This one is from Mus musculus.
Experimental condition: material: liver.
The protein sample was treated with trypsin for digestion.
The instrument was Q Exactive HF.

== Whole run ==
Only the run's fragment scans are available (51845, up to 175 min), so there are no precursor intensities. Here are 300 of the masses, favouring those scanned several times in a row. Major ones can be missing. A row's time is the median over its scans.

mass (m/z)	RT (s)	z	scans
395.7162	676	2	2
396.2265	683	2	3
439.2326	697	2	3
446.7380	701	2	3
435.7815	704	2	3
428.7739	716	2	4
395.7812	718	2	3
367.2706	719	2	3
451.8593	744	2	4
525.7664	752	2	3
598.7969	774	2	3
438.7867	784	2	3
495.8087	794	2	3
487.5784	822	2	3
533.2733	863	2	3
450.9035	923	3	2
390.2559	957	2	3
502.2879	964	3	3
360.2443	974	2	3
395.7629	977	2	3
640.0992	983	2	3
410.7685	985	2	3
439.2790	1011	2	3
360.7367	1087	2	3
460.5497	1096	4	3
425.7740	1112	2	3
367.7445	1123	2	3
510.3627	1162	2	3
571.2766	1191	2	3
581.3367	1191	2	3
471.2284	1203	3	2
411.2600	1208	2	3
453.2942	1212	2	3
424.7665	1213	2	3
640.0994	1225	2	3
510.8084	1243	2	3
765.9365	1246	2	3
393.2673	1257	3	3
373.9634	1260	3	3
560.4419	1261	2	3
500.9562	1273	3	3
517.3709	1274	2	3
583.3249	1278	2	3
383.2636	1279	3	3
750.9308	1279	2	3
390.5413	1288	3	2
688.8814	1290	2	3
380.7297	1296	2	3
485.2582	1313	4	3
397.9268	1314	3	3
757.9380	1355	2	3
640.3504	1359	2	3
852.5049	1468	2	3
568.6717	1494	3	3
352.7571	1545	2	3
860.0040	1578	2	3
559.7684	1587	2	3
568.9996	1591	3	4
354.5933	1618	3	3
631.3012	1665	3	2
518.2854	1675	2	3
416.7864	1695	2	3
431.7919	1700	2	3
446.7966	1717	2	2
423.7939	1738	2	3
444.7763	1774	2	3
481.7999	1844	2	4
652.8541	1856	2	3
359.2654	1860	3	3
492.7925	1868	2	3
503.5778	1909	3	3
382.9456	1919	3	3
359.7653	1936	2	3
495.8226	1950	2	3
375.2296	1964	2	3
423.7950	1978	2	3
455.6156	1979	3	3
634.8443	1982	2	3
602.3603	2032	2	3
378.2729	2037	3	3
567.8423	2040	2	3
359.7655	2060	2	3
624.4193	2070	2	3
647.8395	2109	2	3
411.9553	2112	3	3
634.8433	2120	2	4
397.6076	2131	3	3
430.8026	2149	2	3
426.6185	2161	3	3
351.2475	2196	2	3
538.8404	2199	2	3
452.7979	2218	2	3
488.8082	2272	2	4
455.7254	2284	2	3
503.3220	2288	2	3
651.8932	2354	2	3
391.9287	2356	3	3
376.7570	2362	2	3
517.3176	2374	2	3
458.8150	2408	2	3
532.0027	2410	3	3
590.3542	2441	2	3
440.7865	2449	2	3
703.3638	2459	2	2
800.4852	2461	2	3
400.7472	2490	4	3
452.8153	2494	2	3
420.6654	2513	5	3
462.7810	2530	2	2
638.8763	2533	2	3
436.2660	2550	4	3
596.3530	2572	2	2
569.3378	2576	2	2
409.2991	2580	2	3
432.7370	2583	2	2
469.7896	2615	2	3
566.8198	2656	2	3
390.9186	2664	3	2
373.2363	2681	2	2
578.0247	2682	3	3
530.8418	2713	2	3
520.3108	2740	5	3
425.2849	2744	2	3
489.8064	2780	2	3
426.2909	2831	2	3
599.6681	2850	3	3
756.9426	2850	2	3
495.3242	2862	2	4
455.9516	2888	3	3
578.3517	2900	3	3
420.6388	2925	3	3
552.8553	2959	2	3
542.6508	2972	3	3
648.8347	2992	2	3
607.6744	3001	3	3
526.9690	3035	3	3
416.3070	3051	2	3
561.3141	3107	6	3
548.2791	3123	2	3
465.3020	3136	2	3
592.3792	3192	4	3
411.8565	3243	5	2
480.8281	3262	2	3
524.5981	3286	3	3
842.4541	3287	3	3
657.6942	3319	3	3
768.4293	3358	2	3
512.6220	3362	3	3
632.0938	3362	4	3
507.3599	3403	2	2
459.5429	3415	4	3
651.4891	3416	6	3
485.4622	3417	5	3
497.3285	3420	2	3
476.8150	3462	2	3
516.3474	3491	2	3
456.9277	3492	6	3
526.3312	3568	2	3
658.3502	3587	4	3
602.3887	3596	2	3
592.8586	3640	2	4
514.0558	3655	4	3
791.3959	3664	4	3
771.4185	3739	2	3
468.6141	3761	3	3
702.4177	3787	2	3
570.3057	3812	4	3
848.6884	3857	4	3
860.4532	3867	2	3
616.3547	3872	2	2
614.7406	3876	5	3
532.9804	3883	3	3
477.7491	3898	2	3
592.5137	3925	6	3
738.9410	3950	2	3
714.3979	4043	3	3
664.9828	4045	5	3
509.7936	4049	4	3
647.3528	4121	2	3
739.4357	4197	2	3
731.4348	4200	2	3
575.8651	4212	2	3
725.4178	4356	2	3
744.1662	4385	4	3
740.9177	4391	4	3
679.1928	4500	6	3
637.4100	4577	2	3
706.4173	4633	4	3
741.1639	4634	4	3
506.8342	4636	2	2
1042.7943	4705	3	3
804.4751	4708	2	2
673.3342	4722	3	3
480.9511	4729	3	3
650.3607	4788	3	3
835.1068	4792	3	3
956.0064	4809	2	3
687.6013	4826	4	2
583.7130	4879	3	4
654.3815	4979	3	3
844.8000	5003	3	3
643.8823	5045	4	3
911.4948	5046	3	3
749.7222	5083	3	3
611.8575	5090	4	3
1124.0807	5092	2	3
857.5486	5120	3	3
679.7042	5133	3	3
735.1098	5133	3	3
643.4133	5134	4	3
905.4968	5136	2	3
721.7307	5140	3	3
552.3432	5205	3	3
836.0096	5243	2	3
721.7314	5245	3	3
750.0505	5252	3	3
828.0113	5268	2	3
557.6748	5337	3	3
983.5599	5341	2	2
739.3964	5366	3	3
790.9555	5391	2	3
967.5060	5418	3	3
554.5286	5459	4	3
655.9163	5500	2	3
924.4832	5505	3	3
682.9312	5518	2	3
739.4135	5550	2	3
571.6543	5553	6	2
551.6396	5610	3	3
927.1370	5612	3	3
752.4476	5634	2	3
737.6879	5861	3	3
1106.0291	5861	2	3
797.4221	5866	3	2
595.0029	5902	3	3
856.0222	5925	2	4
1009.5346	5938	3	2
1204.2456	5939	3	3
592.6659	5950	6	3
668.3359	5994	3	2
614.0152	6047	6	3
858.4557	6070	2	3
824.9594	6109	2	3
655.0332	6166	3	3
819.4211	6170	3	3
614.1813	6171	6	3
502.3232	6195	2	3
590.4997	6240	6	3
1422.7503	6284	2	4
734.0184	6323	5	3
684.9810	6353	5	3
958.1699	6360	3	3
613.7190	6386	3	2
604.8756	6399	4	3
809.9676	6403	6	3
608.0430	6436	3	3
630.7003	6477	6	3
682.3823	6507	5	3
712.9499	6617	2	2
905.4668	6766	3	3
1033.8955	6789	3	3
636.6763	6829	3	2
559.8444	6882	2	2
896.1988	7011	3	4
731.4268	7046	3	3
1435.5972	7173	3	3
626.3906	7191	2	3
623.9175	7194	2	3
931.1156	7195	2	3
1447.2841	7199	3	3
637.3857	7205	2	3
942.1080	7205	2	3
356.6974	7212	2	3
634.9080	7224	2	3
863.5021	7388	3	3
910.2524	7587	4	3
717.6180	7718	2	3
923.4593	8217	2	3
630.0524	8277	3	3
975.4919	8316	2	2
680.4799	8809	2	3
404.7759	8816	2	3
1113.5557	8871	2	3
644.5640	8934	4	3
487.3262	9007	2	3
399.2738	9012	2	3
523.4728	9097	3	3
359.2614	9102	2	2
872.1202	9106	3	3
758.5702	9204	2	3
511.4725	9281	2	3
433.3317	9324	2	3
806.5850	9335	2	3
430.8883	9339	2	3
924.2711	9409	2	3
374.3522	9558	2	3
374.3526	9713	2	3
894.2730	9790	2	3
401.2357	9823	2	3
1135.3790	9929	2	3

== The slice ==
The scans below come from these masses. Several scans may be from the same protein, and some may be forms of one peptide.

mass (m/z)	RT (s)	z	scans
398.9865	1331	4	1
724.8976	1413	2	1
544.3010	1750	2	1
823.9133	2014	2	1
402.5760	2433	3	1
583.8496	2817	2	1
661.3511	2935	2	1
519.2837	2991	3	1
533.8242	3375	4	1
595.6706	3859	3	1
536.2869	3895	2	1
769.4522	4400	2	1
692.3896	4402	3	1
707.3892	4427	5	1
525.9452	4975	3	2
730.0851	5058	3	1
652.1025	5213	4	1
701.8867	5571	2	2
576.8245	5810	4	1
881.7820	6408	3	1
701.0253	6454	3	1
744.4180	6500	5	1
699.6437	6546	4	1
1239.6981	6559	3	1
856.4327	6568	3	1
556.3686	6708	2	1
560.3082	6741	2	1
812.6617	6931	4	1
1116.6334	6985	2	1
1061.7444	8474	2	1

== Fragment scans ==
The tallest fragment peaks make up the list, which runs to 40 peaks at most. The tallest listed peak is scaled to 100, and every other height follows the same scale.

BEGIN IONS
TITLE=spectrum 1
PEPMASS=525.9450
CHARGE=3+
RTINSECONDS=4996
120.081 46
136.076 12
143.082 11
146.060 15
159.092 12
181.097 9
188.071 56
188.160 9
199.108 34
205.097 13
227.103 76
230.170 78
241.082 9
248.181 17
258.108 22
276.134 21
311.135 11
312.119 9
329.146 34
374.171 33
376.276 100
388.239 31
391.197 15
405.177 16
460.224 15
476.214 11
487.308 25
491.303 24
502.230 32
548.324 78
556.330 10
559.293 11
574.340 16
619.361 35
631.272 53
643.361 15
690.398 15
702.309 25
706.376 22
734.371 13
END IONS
Shortlist: {"(tmt)-DDVYEAFMK(tmt)": 0.85}
Protein: WW domain-binding protein 11 (Wbp11, Q923D5)
Explained peaks: 120.081 immonium F, 136.076 immonium Y, 230.170 intact tag, 376.276 y1, 460.224 b2, 559.293 b3

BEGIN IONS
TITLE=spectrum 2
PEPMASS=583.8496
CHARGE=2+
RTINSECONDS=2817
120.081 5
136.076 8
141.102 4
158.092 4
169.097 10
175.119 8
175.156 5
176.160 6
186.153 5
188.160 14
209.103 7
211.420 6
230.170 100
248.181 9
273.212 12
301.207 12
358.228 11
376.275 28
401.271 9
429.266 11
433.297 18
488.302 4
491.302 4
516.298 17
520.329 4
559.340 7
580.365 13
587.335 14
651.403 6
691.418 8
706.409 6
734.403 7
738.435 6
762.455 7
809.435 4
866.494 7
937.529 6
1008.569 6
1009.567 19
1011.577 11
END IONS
Shortlist: {"(tmt)-ATANFGK(tmt)": 0.80, "(tmt)-ATNAFGK(tmt)": 0.15}
Protein: Kinesin-like protein KIF2A (Kif2a, P28740), if the peptide is right
Explained peaks, assuming the first: 120.081 immonium F, 230.170 intact tag, 273.212 a1, 301.207 b1, 376.275 y1, 433.297 y2, 559.340 a4, 580.365 y3, 587.335 b4, 706.409 a5, 734.403 b5, 866.494 y6

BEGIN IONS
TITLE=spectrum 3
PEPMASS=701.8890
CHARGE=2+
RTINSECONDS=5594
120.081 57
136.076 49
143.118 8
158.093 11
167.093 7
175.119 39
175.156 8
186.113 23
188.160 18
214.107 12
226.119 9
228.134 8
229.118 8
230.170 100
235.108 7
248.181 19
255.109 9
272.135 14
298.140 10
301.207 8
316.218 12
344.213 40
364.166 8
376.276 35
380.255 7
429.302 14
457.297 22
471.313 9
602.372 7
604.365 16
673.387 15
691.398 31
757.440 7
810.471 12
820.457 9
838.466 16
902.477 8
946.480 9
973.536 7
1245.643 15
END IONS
Shortlist: {"(tmt)-NIFSFYLNR": 0.99}
Protein: Cathepsin D (Ctsd, P18242)
Explained peaks: 120.081 immonium F, 136.076 immonium Y, 158.093 y1-NH3, 175.119 y1, 228.134 internal LN, 230.170 intact tag, 235.108 internal FS, 272.135 y2-NH3, 316.218 a1, 344.213 b1, 429.302 a2, 457.297 b2, 604.365 b3, 673.387 b4-H2O, 691.398 b4, 810.471 a5, 820.457 b5-H2O, 838.466 b5, 946.480 y7

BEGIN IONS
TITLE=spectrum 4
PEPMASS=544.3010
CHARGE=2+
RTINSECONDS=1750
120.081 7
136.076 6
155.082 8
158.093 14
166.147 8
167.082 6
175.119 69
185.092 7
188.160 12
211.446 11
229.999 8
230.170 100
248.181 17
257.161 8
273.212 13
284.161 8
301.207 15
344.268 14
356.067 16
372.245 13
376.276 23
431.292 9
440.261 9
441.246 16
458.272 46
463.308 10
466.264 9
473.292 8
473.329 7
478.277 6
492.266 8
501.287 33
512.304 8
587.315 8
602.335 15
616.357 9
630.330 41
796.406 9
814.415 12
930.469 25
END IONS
Shortlist: {"(tmt)-AAEEPSVR": 0.99}
Protein: Sepiapterin reductase (Spr, Q64105)
Explained peaks: 158.093 y1-NH3, 167.082 internal PS-H2O, 175.119 y1, 185.092 internal PS, 230.170 intact tag, 257.161 y2-NH3, 273.212 a1, 284.161 internal PSV, 301.207 b1, 372.245 b2, 440.261 y4-H2O, 441.246 y4-NH3, 458.272 y4, 473.292 a3, 501.287 b3, 587.315 y5, 602.335 a4, 630.330 b4, 796.406 b6-H2O, 814.415 b6

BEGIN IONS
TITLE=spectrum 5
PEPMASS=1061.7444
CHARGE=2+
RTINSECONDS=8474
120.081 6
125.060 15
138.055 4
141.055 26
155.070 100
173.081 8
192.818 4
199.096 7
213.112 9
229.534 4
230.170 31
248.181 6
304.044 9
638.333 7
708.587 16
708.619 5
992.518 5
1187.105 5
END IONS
Shortlist: unassigned

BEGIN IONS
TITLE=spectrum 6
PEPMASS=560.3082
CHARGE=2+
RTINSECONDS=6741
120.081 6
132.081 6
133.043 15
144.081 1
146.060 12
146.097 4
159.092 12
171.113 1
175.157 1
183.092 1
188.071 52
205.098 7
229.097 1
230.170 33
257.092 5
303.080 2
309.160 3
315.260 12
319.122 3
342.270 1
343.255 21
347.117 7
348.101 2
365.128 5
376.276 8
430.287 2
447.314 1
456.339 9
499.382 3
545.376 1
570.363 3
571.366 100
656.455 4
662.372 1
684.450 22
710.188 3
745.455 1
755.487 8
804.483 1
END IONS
Shortlist: {"(tmt)-ILDIAC(cam)W": 0.99}
Protein: Cathepsin D (Ctsd, P18242)
Explained peaks: 133.043 immonium C(cam), 159.092 immonium W, 205.098 y1, 230.170 intact tag, 315.260 a1, 343.255 b1, 347.117 y2-H2O, 365.128 y2, 456.339 b2, 571.366 b3, 656.455 a4, 684.450 b4, 755.487 b5

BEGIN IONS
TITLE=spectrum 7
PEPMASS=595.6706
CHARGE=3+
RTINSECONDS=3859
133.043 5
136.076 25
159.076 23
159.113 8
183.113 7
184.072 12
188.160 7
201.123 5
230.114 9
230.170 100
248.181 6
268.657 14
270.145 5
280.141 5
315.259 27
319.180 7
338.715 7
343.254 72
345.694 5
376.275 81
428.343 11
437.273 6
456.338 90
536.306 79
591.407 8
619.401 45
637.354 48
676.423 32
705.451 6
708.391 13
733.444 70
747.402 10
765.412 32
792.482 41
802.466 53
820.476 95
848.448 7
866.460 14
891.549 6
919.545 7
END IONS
Shortlist: {"(tmt)-IIYGGSVTGATC(cam)K(tmt)": 0.99}
Protein: Triosephosphate isomerase (Tpi1, P17751)
Explained peaks: 133.043 immonium C(cam), 136.076 immonium Y, 159.076 internal TG, 183.113 internal VT-H2O, 201.123 internal VT, 230.114 internal TGA, 230.170 intact tag, 268.657 y2(2+), 315.259 a1, 319.180 y3(2+), 343.254 b1, 345.694 y4-H2O(2+), 376.275 y1, 428.343 a2, 456.338 b2, 536.306 y2, 591.407 a3, 619.401 b3, 637.354 y3, 676.423 b4, 705.451 a5, 708.391 y4, 733.444 b5, 747.402 y5-H2O, 765.412 y5, 792.482 a6, 802.466 b6-H2O, 820.476 b6, 848.448 y6-H2O, 866.460 y6, 891.549 a7, 919.545 b7

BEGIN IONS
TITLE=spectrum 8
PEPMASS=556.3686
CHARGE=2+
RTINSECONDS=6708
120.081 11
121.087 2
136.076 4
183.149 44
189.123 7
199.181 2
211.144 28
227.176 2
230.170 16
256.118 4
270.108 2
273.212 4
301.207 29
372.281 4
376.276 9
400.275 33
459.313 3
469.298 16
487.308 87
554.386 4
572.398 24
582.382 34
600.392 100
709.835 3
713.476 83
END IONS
Shortlist: {"(tmt)-AVSILPLLG": 0.99}
Protein: WW domain-binding protein 11 (Wbp11, Q923D5)
Explained peaks: 183.149 internal LP-CO, 189.123 y2, 199.181 internal IL-CO, 211.144 internal LP, 227.176 internal IL, 230.170 intact tag, 273.212 a1, 301.207 b1, 372.281 a2, 400.275 b2, 459.313 a3, 469.298 b3-H2O, 487.308 b3, 572.398 a4, 582.382 b4-H2O, 600.392 b4, 713.476 b5

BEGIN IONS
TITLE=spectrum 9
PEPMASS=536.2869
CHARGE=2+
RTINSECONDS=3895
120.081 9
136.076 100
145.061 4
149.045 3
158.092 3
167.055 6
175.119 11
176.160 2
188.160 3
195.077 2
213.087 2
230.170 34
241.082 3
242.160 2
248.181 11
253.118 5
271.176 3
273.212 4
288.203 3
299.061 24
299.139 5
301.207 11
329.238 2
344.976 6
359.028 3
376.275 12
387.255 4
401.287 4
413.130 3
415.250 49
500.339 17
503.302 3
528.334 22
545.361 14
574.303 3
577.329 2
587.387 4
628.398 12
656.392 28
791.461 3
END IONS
Shortlist: {"(tmt)-ANLQYYA": 0.45}
Protein: 26S proteasome regulatory subunit 6A (Psmc3, O88685), if the peptide is right
Explained peaks: 136.076 immonium Y, 230.170 intact tag, 253.118 y2, 273.212 a1, 301.207 b1, 387.255 a2, 415.250 b2, 500.339 a3, 528.334 b3, 628.398 a4, 656.392 b4

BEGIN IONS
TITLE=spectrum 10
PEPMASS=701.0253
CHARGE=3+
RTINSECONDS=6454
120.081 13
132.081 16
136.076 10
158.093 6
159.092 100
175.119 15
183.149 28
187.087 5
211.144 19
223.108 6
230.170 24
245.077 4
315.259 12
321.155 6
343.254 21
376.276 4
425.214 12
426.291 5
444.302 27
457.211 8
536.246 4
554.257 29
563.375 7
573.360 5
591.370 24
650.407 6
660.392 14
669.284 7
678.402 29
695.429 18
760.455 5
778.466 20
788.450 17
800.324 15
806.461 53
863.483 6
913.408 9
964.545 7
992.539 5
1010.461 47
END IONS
Shortlist: {"(tmt)-ITFSQWVPLMDESYR": 0.99}
Protein: Bifunctional epoxide hydrolase 2 (Ephx2, P34914)
Explained peaks: 120.081 immonium F, 136.076 immonium Y, 158.093 y1-NH3, 159.092 immonium W, 175.119 y1, 183.149 internal PL-CO, 211.144 internal PL, 230.170 intact tag, 245.077 internal DE, 315.259 a1, 321.155 y2-NH3, 343.254 b1, 425.214 y3, 426.291 b2-H2O, 444.302 b2, 457.211 y7(2+), 536.246 y4-H2O, 554.257 y4, 563.375 a3, 573.360 b3-H2O, 591.370 b3, 650.407 a4, 660.392 b4-H2O, 669.284 y5, 678.402 b4, 778.466 a5, 788.450 b5-H2O, 800.324 y6, 806.461 b5, 913.408 y7, 964.545 a6, 992.539 b6, 1010.461 y8

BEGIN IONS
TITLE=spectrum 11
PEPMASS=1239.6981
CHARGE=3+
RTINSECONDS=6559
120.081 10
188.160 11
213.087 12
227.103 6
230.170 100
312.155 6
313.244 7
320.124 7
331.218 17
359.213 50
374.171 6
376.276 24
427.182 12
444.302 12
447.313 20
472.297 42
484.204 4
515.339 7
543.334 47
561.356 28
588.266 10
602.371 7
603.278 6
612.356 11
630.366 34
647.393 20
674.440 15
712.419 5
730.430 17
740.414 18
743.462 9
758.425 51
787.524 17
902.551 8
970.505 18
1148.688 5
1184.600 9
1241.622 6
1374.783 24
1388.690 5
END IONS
Shortlist: {"(tmt)-ELASQPDVDGFLVGGASLK(tmt)PEFVDIINAK(tmt)": 0.99}
Protein: Triosephosphate isomerase (Tpi1, P17751)
Explained peaks: 120.081 immonium F, 213.087 internal PD, 227.103 internal PE, 230.170 intact tag, 312.155 internal PDV, 320.124 internal DGF, 331.218 a1, 359.213 b1, 374.171 internal PEF, 376.276 y1, 427.182 internal PDVD, 444.302 a2, 447.313 y2, 472.297 b2, 484.204 internal PDVDG, 515.339 a3, 543.334 b3, 561.356 y3, 588.266 internal PEFVD, 602.371 a4, 612.356 b4-H2O, 630.366 b4, 674.440 y4, 730.430 a5, 740.414 b5-H2O, 758.425 b5, 787.524 y5, 902.551 y6, 970.505 b7, 1148.688 y8, 1184.600 b9, 1241.622 b10, 1374.783 y10, 1388.690 b11

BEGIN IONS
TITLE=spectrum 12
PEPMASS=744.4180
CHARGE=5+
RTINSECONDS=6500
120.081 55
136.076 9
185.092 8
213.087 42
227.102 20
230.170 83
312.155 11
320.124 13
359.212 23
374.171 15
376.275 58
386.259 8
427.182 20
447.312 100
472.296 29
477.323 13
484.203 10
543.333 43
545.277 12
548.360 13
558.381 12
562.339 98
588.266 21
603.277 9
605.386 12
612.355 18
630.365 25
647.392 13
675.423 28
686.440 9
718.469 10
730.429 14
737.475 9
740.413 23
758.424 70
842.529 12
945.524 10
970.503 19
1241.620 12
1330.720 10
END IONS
Relative to scan 11, the neutral mass is about 0.98 Da heavier. Recurring here: scan 11's b2, b3, b4, b5, b7, b10, y1 and y2. Moved by the same mass: that scan's y3 to 562.339, y4 to 675.423.
Shortlist: {"(tmt)-ELASQPDVDGFLVGGASLK(tmt)PEFVDIIN(deam)AK(tmt)": 0.90}
Protein: Triosephosphate isomerase (Tpi1, P17751)
Explained peaks: 120.081 immonium F, 185.092 internal PD-CO, 213.087 internal PD, 227.102 internal PE, 230.170 intact tag, 312.155 internal PDV, 320.124 internal DGF, 359.212 b1, 374.171 internal PEF, 376.275 y1, 427.182 internal PDVD, 447.312 y2, 472.296 b2, 484.203 internal PDVDG, 543.333 b3, 558.381 internal SLK(tmt), 562.339 y3, 588.266 internal PEFVD, 612.355 b4-H2O, 630.365 b4, 675.423 y4, 730.429 a5, 740.413 b5-H2O, 758.424 b5, 970.503 b7, 1241.620 b10

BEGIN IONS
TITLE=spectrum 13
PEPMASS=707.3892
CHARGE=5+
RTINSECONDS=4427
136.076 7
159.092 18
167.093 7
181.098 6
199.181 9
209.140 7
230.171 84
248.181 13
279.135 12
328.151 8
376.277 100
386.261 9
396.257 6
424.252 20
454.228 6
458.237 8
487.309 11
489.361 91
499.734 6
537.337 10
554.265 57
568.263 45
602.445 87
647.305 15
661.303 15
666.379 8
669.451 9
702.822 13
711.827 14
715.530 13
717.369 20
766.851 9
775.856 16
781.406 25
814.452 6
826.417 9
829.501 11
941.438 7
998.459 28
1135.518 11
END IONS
Shortlist: {"(tmt)-GHIEDC(cam)GHWTQIEK(tmt)PTEVNQILIK(tmt)": 0.99}
Protein: Bifunctional epoxide hydrolase 2 (Ephx2, P34914)
Explained peaks: 159.092 immonium W, 230.171 intact tag, 328.151 internal PTE, 376.277 y1, 396.257 a2, 424.252 b2, 487.309 internal EK(tmt), 489.361 y2, 499.734 b7(2+), 537.337 b3, 568.263 b8(2+), 602.445 y3, 661.303 b9(2+), 666.379 b4, 702.822 b10-H2O(2+), 711.827 b10(2+), 715.530 y4, 717.369 b14(3+), 766.851 b11-H2O(2+), 775.856 b11(2+), 781.406 b5, 826.417 b17(3+), 941.438 b6, 998.459 b7, 1135.518 b8

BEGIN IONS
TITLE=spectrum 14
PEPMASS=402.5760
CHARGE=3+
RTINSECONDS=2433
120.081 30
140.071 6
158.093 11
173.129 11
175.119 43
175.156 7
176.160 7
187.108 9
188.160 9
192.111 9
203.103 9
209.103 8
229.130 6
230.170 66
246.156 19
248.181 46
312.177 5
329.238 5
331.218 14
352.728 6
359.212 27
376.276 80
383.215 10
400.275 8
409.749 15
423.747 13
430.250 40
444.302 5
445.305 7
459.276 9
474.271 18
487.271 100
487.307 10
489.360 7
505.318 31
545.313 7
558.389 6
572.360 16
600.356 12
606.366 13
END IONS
Shortlist: {"(tmt)-EAGITEK(tmt)": 0.99}
Protein: Triosephosphate isomerase (Tpi1, P17751)
Explained peaks: 230.170 intact tag, 331.218 a1, 359.212 b1, 376.276 y1, 430.250 b2, 459.276 a3, 487.271 b3, 487.307 y2-H2O, 505.318 y2, 572.360 a4, 600.356 b4, 606.366 y3

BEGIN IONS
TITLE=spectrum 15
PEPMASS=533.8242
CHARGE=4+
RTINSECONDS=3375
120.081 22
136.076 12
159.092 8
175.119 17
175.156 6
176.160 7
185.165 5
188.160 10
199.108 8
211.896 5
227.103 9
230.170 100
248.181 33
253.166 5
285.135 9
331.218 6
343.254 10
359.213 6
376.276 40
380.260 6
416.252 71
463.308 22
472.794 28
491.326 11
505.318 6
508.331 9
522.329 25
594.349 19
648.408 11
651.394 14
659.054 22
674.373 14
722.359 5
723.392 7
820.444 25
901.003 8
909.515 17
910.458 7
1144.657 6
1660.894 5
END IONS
Shortlist: {"(tmt)-EK(tmt)DIVLRPEMSK(tmt)": 0.99}
Protein: Bifunctional epoxide hydrolase 2 (Ephx2, P34914)
Explained peaks: 199.108 internal PE-CO, 227.103 internal PE, 230.170 intact tag, 331.218 a1, 359.213 b1, 376.276 y1, 416.252 b3(2+), 463.308 y2, 472.794 b4(2+), 522.329 b5(2+), 594.349 y3, 648.408 b7-NH3(2+), 651.394 y9(2+), 723.392 y4, 820.444 y5

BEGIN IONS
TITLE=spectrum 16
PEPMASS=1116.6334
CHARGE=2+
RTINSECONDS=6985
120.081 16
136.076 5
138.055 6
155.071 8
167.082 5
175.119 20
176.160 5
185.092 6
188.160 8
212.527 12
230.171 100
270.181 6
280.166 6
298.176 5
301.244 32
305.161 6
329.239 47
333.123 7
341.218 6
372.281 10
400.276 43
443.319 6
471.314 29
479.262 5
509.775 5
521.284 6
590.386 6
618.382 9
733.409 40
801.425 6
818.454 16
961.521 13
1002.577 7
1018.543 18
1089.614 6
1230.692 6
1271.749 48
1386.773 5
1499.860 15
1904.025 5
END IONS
Shortlist: {"(tmt)-VAAFDLDGVLALPSIAGAFR": 0.99}
Protein: Bifunctional epoxide hydrolase 2 (Ephx2, P34914)
Explained peaks: 120.081 immonium F, 167.082 internal PS-H2O, 175.119 y1, 185.092 internal PS, 230.171 intact tag, 270.181 internal GVL, 280.166 internal LPS-H2O, 298.176 internal LPS, 301.244 a1, 305.161 y2-NH3, 329.239 b1, 341.218 internal GVLA, 372.281 a2, 400.276 b2, 443.319 a3, 471.314 b3, 521.284 y5, 590.386 a4, 618.382 b4, 733.409 b5, 801.425 y8-NH3, 818.454 y8, 961.521 b7, 1002.577 y10, 1018.543 b8, 1230.692 b10, 1271.749 y13, 1386.773 y14, 1499.860 y15, 1904.025 y19

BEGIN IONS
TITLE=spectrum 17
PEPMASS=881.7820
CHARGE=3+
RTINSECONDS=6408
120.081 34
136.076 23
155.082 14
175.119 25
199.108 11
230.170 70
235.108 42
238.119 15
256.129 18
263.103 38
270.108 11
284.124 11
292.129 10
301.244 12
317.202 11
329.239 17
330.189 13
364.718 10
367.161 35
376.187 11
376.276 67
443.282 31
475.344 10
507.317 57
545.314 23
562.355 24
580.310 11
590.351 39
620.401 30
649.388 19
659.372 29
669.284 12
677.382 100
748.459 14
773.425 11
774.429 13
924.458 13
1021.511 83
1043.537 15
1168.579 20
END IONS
Shortlist: {"DFLLGAYQTEFPEGPTEQLMK(tmt)": 0.90}
Protein: Bifunctional epoxide hydrolase 2 (Ephx2, P34914)
Explained peaks: 120.081 immonium F, 136.076 immonium Y, 230.170 intact tag, 235.108 a2, 238.119 internal GPT-H2O, 256.129 internal GPT, 263.103 b2, 284.124 internal PEG, 292.129 internal GAY, 376.187 b3, 376.276 y1, 507.317 y2, 620.401 y3, 748.459 y4

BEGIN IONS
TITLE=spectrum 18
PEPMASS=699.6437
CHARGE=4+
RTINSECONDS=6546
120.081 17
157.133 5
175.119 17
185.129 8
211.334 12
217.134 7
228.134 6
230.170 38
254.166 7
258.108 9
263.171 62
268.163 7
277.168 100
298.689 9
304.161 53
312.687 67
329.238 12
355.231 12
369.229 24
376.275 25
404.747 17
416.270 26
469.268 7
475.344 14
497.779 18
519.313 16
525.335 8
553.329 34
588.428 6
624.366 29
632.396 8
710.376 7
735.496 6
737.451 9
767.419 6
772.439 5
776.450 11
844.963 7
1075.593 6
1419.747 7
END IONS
Shortlist: {"(tmt)-VSHALAEGLGVIAC(cam)IGEK(tmt)LDER": 0.99}
Protein: Triosephosphate isomerase (Tpi1, P17751)
Explained peaks: 157.133 internal AL-CO, 175.119 y1, 185.129 internal AL, 228.134 internal GLG, 230.170 intact tag, 258.108 internal AEG, 268.163 b3-H2O(2+), 277.168 b3(2+), 304.161 y2, 312.687 b4(2+), 329.238 b1, 369.229 b5(2+), 404.747 b6(2+), 416.270 b2, 469.268 b7(2+), 497.779 b8(2+), 525.335 a3, 553.329 b3, 624.366 b4, 710.376 y10(2+), 737.451 b5, 844.963 y13(2+), 1075.593 y7, 1419.747 y10
Looks chimeric with: (tmt)-AFAISGPFNVQFLVK(tmt) (3+), giving 376.275 y1, 475.344 y2, 519.313 b3, 588.428 y3, 632.396 b4, 735.496 y4, 776.450 b6

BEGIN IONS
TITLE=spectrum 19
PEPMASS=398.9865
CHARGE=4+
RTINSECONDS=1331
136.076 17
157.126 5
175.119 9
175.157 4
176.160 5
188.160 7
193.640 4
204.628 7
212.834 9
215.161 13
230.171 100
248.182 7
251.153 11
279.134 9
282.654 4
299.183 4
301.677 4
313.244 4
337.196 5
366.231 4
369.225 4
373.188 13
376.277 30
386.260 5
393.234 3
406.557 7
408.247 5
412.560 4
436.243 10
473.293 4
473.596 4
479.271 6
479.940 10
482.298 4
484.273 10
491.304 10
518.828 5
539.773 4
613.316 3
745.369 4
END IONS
Shortlist: {"(tmt)-RDEDK(tmt)DK(tmt)": 0.99}
Protein: Sodium/potassium-transporting ATPase subunit beta-1 (Atp1b1, P14094)
Explained peaks: 193.640 b1(2+), 230.171 intact tag, 251.153 b2(2+), 373.188 b4(2+), 376.277 y1, 406.557 b6(3+), 473.293 y2-H2O, 482.298 y4(2+), 484.273 b2-NH3, 491.304 y2, 613.316 b3-NH3, 745.369 b4

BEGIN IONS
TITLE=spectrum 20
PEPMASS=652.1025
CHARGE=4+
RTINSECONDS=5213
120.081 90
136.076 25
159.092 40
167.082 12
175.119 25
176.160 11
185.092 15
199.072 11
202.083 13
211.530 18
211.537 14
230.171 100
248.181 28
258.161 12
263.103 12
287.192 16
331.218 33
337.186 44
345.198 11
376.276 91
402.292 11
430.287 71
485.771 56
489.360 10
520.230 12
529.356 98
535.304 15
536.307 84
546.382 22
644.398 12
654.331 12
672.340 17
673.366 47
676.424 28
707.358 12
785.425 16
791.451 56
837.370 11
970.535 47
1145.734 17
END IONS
Shortlist: {"(tmt)-TVVFDTGSSNLWVPSIHC(cam)K(tmt)": 0.99}
Protein: Cathepsin D (Ctsd, P18242)
Explained peaks: 120.081 immonium F, 159.092 immonium W, 167.082 internal PS-H2O, 185.092 internal PS, 202.083 internal SN, 230.171 intact tag, 263.103 internal FD, 331.218 b1, 337.186 y3(2+), 376.276 y1, 402.292 a2, 430.287 b2, 485.771 y6(2+), 529.356 b3, 535.304 y7(2+), 536.307 y2, 673.366 y3, 676.424 b4, 785.425 y11(2+), 791.451 b5, 970.535 y6

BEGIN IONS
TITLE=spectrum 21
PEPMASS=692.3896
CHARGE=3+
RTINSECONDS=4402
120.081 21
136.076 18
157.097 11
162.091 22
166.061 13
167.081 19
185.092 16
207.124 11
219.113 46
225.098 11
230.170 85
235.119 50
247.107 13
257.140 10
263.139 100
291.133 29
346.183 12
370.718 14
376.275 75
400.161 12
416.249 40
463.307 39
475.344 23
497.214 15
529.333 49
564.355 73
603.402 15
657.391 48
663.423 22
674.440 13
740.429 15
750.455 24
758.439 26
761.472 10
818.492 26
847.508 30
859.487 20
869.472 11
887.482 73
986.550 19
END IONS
Shortlist: {"(tmt)-WLQTEVQNPSVTSK(tmt)": 0.99}
Protein: Bifunctional epoxide hydrolase 2 (Ephx2, P34914)
Explained peaks: 157.097 internal PS-CO, 167.081 internal PS-H2O, 185.092 internal PS, 230.170 intact tag, 376.275 y1, 416.249 b1, 463.307 y2, 529.333 b2, 564.355 y3, 657.391 b3, 663.423 y4, 740.429 b4-H2O, 750.455 y5, 758.439 b4, 847.508 y6, 859.487 a5, 869.472 b5-H2O, 887.482 b5, 986.550 b6

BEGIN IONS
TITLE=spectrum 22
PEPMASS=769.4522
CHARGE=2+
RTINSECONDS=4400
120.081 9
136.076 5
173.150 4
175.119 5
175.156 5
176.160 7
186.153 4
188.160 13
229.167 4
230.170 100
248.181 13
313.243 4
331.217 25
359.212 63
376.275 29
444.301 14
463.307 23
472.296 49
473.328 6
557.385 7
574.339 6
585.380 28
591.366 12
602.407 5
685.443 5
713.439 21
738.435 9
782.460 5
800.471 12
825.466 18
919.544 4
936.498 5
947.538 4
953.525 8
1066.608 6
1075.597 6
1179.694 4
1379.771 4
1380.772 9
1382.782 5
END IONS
Shortlist: {"(tmt)-ELLQSFQSK(tmt)": 0.99}
Protein: Clusterin (Clu, Q06890)
Explained peaks: 120.081 immonium F, 230.170 intact tag, 331.217 a1, 359.212 b1, 376.275 y1, 444.301 a2, 463.307 y2, 472.296 b2, 557.385 a3, 574.339 y3-NH3, 585.380 b3, 591.366 y3, 685.443 a4, 713.439 b4, 738.435 y4, 782.460 b5-H2O, 800.471 b5, 825.466 y5, 919.544 a6, 936.498 y6-NH3, 947.538 b6, 953.525 y6, 1066.608 y7, 1075.597 b7, 1179.694 y8

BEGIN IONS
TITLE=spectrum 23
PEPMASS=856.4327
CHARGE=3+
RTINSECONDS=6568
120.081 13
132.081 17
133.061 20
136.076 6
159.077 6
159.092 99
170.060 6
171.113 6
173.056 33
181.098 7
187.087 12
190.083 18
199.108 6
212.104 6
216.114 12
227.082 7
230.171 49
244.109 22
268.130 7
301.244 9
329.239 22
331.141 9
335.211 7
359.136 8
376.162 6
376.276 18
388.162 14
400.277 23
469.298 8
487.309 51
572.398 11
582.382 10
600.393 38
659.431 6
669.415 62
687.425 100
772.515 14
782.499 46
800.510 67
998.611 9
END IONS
Shortlist: {"(tmt)-LGISSLIREAM(ox)SAYN(deam)SHEEGR isolated at M+1": 0.55, "(tmt)-LGISSLIREAM(ox)SAYNSHEEGR isolated at M+2": 0.15}
Protein: Glycogen debranching enzyme (Agl, F8VPN4), if the peptide is right
Explained peaks, assuming the first: 136.076 immonium Y, 159.077 internal SA, 171.113 internal GI, 181.098 y3(2+), 230.171 intact tag, 400.277 b2, 572.398 a4, 582.382 b4-H2O, 600.393 b4, 659.431 a5, 669.415 b5-H2O, 687.425 b5, 772.515 a6, 782.499 b6-H2O, 800.510 b6

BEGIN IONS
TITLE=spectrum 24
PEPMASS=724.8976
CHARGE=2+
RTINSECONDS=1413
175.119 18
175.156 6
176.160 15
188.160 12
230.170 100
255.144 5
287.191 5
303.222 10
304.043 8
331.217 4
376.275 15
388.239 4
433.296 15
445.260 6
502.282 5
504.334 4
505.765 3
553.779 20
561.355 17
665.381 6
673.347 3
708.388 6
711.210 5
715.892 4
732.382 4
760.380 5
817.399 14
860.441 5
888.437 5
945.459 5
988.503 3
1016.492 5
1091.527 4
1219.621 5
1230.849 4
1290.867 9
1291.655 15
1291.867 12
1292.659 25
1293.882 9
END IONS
Shortlist: {"(tmt)-TGGGGGGSGAGAGK(tmt)": 0.99}
Protein: CCAAT/enhancer-binding protein alpha (Cebpa, P53566)
Explained peaks: 230.170 intact tag, 303.222 a1, 331.217 b1, 376.275 y1, 388.239 b2, 433.296 y2, 445.260 b3, 502.282 b4, 504.334 y3, 561.355 y4, 673.347 b7, 715.892 p-H2O(2+), 732.382 a8, 760.380 b8, 817.399 b9, 860.441 a10, 888.437 b10, 945.459 b11, 988.503 a12, 1016.492 b12

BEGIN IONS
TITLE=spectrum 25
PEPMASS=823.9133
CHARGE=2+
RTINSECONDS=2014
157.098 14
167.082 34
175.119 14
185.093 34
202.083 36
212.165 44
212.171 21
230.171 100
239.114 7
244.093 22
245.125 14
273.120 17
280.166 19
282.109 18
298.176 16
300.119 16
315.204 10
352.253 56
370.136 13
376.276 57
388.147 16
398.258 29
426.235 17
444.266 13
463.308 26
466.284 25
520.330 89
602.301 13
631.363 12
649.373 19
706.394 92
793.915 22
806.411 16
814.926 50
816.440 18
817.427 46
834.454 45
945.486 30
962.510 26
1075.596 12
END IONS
Shortlist: {"SGGADPSLQQGEGSK(tmt)": 0.99}
Protein: Signal recognition particle 19 kDa protein (Srp19, Q9D104)
Explained peaks: 157.098 internal PS-CO, 167.082 internal PS-H2O, 185.093 internal PS, 202.083 b3, 230.171 intact tag, 244.093 internal GAD, 245.125 a4, 273.120 b4, 280.166 internal PSL-H2O, 282.109 internal DPS-H2O, 298.176 internal PSL, 300.119 internal DPS, 370.136 b5-H2O, 376.276 y1, 388.147 b5, 426.235 internal PSLQ, 463.308 y2, 520.330 y3, 631.363 y4-H2O, 649.373 y4, 706.394 y5, 816.440 y6-H2O, 817.427 y6-NH3, 834.454 y6, 945.486 y7-NH3, 962.510 y7, 1075.596 y8

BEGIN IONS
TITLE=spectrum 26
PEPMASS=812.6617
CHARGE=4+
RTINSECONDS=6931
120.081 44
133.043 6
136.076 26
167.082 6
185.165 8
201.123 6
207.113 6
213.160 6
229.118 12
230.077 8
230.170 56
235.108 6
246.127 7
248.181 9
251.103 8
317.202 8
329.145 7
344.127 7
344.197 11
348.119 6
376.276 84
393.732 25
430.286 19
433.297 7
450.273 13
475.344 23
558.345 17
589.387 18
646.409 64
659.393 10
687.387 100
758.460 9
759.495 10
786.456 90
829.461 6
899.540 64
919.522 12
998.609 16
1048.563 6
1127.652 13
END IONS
Shortlist: {"(tmt)-SIQEVLVEMTDGGVDYSFEC(cam)IGNVK(tmt)": 0.99}
Protein: Alcohol dehydrogenase class-3 (Adh5, P28474)
Explained peaks: 120.081 immonium F, 133.043 immonium C(cam), 136.076 immonium Y, 185.165 internal VL-CO, 201.123 internal EV-CO, 207.113 internal SF-CO, 213.160 internal VL, 229.118 internal EV, 230.077 internal DGG, 230.170 intact tag, 235.108 internal SF, 251.103 internal YS, 317.202 b1, 329.145 internal DGGV, 376.276 y1, 430.286 b2, 475.344 y2, 558.345 b3, 589.387 y3, 646.409 y4, 659.393 a4, 687.387 b4, 758.460 a5, 759.495 y5, 786.456 b5, 899.540 b6, 919.522 y6, 998.609 b7, 1048.563 y7, 1127.652 b8

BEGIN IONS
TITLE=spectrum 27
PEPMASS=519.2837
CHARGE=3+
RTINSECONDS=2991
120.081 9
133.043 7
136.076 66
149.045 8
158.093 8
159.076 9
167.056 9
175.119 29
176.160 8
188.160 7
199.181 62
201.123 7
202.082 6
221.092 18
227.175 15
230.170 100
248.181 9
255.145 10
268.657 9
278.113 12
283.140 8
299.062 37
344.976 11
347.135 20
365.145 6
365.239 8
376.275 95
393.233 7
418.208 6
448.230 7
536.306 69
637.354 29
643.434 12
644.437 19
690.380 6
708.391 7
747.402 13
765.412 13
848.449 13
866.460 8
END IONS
Relative to scan 7, this peptide measures about 229.16 Da lighter. Shared peaks include scan 7's y1, y2, y2(2+), y3, y4, y5 and y6. Shifted by that mass: that scan's b2 to 227.175, b7 to 690.380.
Shortlist: {"IIYGGSVTGATC(cam)K(tmt)": 0.99}
Protein: Triosephosphate isomerase (Tpi1, P17751)
Explained peaks: 133.043 immonium C(cam), 136.076 immonium Y, 159.076 internal TG, 199.181 a2, 201.123 internal VT, 202.082 internal GGS, 221.092 internal YG, 227.175 b2, 230.170 intact tag, 268.657 y2(2+), 278.113 internal YGG, 365.145 internal YGGS, 376.275 y1, 536.306 y2, 637.354 y3, 690.380 b7, 708.391 y4, 747.402 y5-H2O, 765.412 y5, 848.449 b9, 866.460 y6

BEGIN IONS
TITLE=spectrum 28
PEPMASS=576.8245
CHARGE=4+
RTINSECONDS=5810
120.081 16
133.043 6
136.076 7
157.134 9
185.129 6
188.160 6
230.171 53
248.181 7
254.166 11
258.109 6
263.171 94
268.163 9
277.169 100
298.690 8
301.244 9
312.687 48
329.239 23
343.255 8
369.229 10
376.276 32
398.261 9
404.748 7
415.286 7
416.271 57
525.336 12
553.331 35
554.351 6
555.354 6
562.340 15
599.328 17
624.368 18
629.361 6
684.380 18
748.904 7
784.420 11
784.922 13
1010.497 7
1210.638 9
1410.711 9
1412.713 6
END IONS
Relative to scan 18, this peptide measures about 491.28 Da lighter. Recurring here: scan 18's b1, b2, b3, b3(2+), b4, b4(2+), b5(2+) and b6(2+). Shifted by that mass, divided by the ion's charge: scan 18's y13(2+) to 599.328 (y9(2+) here).
Shortlist: {"(tmt)-VSHALAEGLGVIAC(cam)IGEK(tmt) with a sodium ion in place of a proton (+21.982 Da) (unlocalised)": 0.90}
Protein: Triosephosphate isomerase (Tpi1, P17751)
Explained peaks: 133.043 immonium C(cam), 157.134 internal AL-CO, 185.129 internal AL, 230.171 intact tag, 258.109 internal AEG, 268.163 b3-H2O(2+), 277.169 b3(2+), 301.244 a1, 312.687 b4(2+), 329.239 b1, 369.229 b5(2+), 376.276 y1, 398.261 b2-H2O, 404.748 b6(2+), 416.271 b2, 525.336 a3, 553.331 b3, 599.328 y9(2+), 624.368 b4, 684.380 y11(2+), 748.904 y12(2+), 784.420 y13(2+), 784.922 y13(2+)+i

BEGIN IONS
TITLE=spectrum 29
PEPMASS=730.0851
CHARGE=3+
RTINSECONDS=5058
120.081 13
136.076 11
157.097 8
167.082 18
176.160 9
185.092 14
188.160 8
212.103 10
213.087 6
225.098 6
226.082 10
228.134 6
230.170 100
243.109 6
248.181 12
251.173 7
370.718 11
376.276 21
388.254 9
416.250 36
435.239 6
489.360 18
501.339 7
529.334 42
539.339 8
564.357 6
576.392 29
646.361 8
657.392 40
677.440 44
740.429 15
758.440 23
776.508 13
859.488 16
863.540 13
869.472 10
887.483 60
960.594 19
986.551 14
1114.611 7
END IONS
Compared with scan 21, this peptide measures about 113.09 Da heavier. Recurring here: scan 21's b1, b2, b3, b4, b5 and b6. Shifted by that mass: that scan's y1 to 489.360 (y2 here), y2 to 576.392 (y3 here), y3 to 677.440 (y4 here), y4 to 776.508 (y5 here), y5 to 863.540 (y6 here).
Shortlist: {"(tmt)-WLQTEVQNPSVTSK(tmt)I": 0.99}
Protein: Bifunctional epoxide hydrolase 2 (Ephx2, P34914)
Explained peaks: 157.097 internal PS-CO, 167.082 internal PS-H2O, 185.092 internal PS, 212.103 internal NP, 228.134 internal VQ, 230.170 intact tag, 243.109 internal QN, 388.254 a1, 416.250 b1, 489.360 y2, 501.339 a2, 529.334 b2, 576.392 y3, 657.392 b3, 677.440 y4, 740.429 b4-H2O, 758.440 b4, 776.508 y5, 859.488 a5, 863.540 y6, 869.472 b5-H2O, 887.483 b5, 960.594 y7, 986.551 b6, 1114.611 b7

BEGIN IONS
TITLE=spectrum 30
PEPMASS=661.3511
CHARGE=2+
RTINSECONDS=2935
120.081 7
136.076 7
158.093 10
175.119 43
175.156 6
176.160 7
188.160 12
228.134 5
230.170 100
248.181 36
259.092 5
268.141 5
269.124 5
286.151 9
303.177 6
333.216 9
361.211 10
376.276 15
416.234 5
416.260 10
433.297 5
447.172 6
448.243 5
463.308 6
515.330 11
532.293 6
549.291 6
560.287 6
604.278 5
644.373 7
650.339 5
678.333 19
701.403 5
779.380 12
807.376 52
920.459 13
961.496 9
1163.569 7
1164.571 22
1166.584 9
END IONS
Shortlist: {"(tmt)-MSTEEIVQR": 0.99}
Protein: 26S proteasome regulatory subunit 6A (Psmc3, O88685)
Explained peaks: 158.093 y1-NH3, 175.119 y1, 230.170 intact tag, 286.151 y2-NH3, 303.177 y2, 333.216 a1, 361.211 b1, 447.172 internal STEE, 448.243 b2, 515.330 y4, 549.291 b3, 644.373 y5, 650.339 a4, 678.333 b4, 779.380 a5, 807.376 b5, 920.459 b6, 961.496 y8

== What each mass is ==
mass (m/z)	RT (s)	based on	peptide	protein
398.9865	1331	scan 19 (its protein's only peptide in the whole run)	(tmt)-RDEDK(tmt)DK(tmt)	Atp1b1 (rests on one peptide)
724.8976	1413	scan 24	(tmt)-TGGGGGGSGAGAGK(tmt)	Cebpa
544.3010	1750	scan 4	(tmt)-AAEEPSVR	Spr
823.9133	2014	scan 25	SGGADPSLQQGEGSK(tmt)	Srp19
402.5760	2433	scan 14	(tmt)-EAGITEK(tmt)	Tpi1
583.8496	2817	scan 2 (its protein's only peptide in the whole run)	(tmt)-ATANFGK(tmt) (uncertain)	Kif2a, if the peptide is right (rests on one peptide)
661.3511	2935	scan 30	(tmt)-MSTEEIVQR	Psmc3
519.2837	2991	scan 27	IIYGGSVTGATC(cam)K(tmt)	Tpi1
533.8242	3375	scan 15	(tmt)-EK(tmt)DIVLRPEMSK(tmt)	Ephx2
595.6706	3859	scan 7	(tmt)-IIYGGSVTGATC(cam)K(tmt)	Tpi1
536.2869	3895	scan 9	(tmt)-ANLQYYA (only a guess)	Psmc3, if the peptide is right
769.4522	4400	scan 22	(tmt)-ELLQSFQSK(tmt)	Clu
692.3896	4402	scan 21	(tmt)-WLQTEVQNPSVTSK(tmt)	Ephx2
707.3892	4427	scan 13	(tmt)-GHIEDC(cam)GHWTQIEK(tmt)PTEVNQILIK(tmt)	Ephx2
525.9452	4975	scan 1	(tmt)-DDVYEAFMK(tmt)	Wbp11
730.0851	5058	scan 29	(tmt)-WLQTEVQNPSVTSK(tmt)I	Ephx2
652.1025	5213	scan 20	(tmt)-TVVFDTGSSNLWVPSIHC(cam)K(tmt)	Ctsd
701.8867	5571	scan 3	(tmt)-NIFSFYLNR	Ctsd
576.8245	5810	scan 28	(tmt)-VSHALAEGLGVIAC(cam)IGEK(tmt) + a sodium ion in place of a proton (+21.982 Da) (site open)	Tpi1
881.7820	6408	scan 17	DFLLGAYQTEFPEGPTEQLMK(tmt)	Ephx2
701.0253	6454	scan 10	(tmt)-ITFSQWVPLMDESYR	Ephx2
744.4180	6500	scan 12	(tmt)-ELASQPDVDGFLVGGASLK(tmt)PEFVDIIN(deam)AK(tmt)	Tpi1
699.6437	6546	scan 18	(tmt)-VSHALAEGLGVIAC(cam)IGEK(tmt)LDER	Tpi1
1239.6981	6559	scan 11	(tmt)-ELASQPDVDGFLVGGASLK(tmt)PEFVDIINAK(tmt)	Tpi1
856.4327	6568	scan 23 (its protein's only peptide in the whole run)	(tmt)-LGISSLIREAM(ox)SAYN(deam)SHEEGR isolated at M+1 (uncertain)	Agl, if the peptide is right (rests on one peptide)
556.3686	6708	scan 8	(tmt)-AVSILPLLG	Wbp11
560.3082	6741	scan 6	(tmt)-ILDIAC(cam)W	Ctsd
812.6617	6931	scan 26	(tmt)-SIQEVLVEMTDGGVDYSFEC(cam)IGNVK(tmt)	Adh5
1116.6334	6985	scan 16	(tmt)-VAAFDLDGVLALPSIAGAFR	Ephx2
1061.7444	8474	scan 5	not assigned	-

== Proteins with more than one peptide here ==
- Scans 1 and 8: 2 peptides of WW domain-binding protein 11 (Wbp11, Q923D5). These scans cover residues 179-187 and 627-635 of its 641 residues.
- Scans 3, 6 and 20: 3 peptides of Cathepsin D (Ctsd, P18242). These scans cover residues 93-118 and 225-233 of its 410 residues.
- Scans 7, 11, 12, 14, 18, 27 and 28: 5 peptides of Triosephosphate isomerase (Tpi1, P17751). These scans cover residues 114-142 and 207-248 of its 249 residues.
- Scans 10, 13, 15, 16, 17, 21 and 29: 7 peptides of Bifunctional epoxide hydrolase 2 (Ephx2, P34914). These scans cover residues 5-24, 35-55, 58-72, 493-504 and 516-554 of its 554 residues.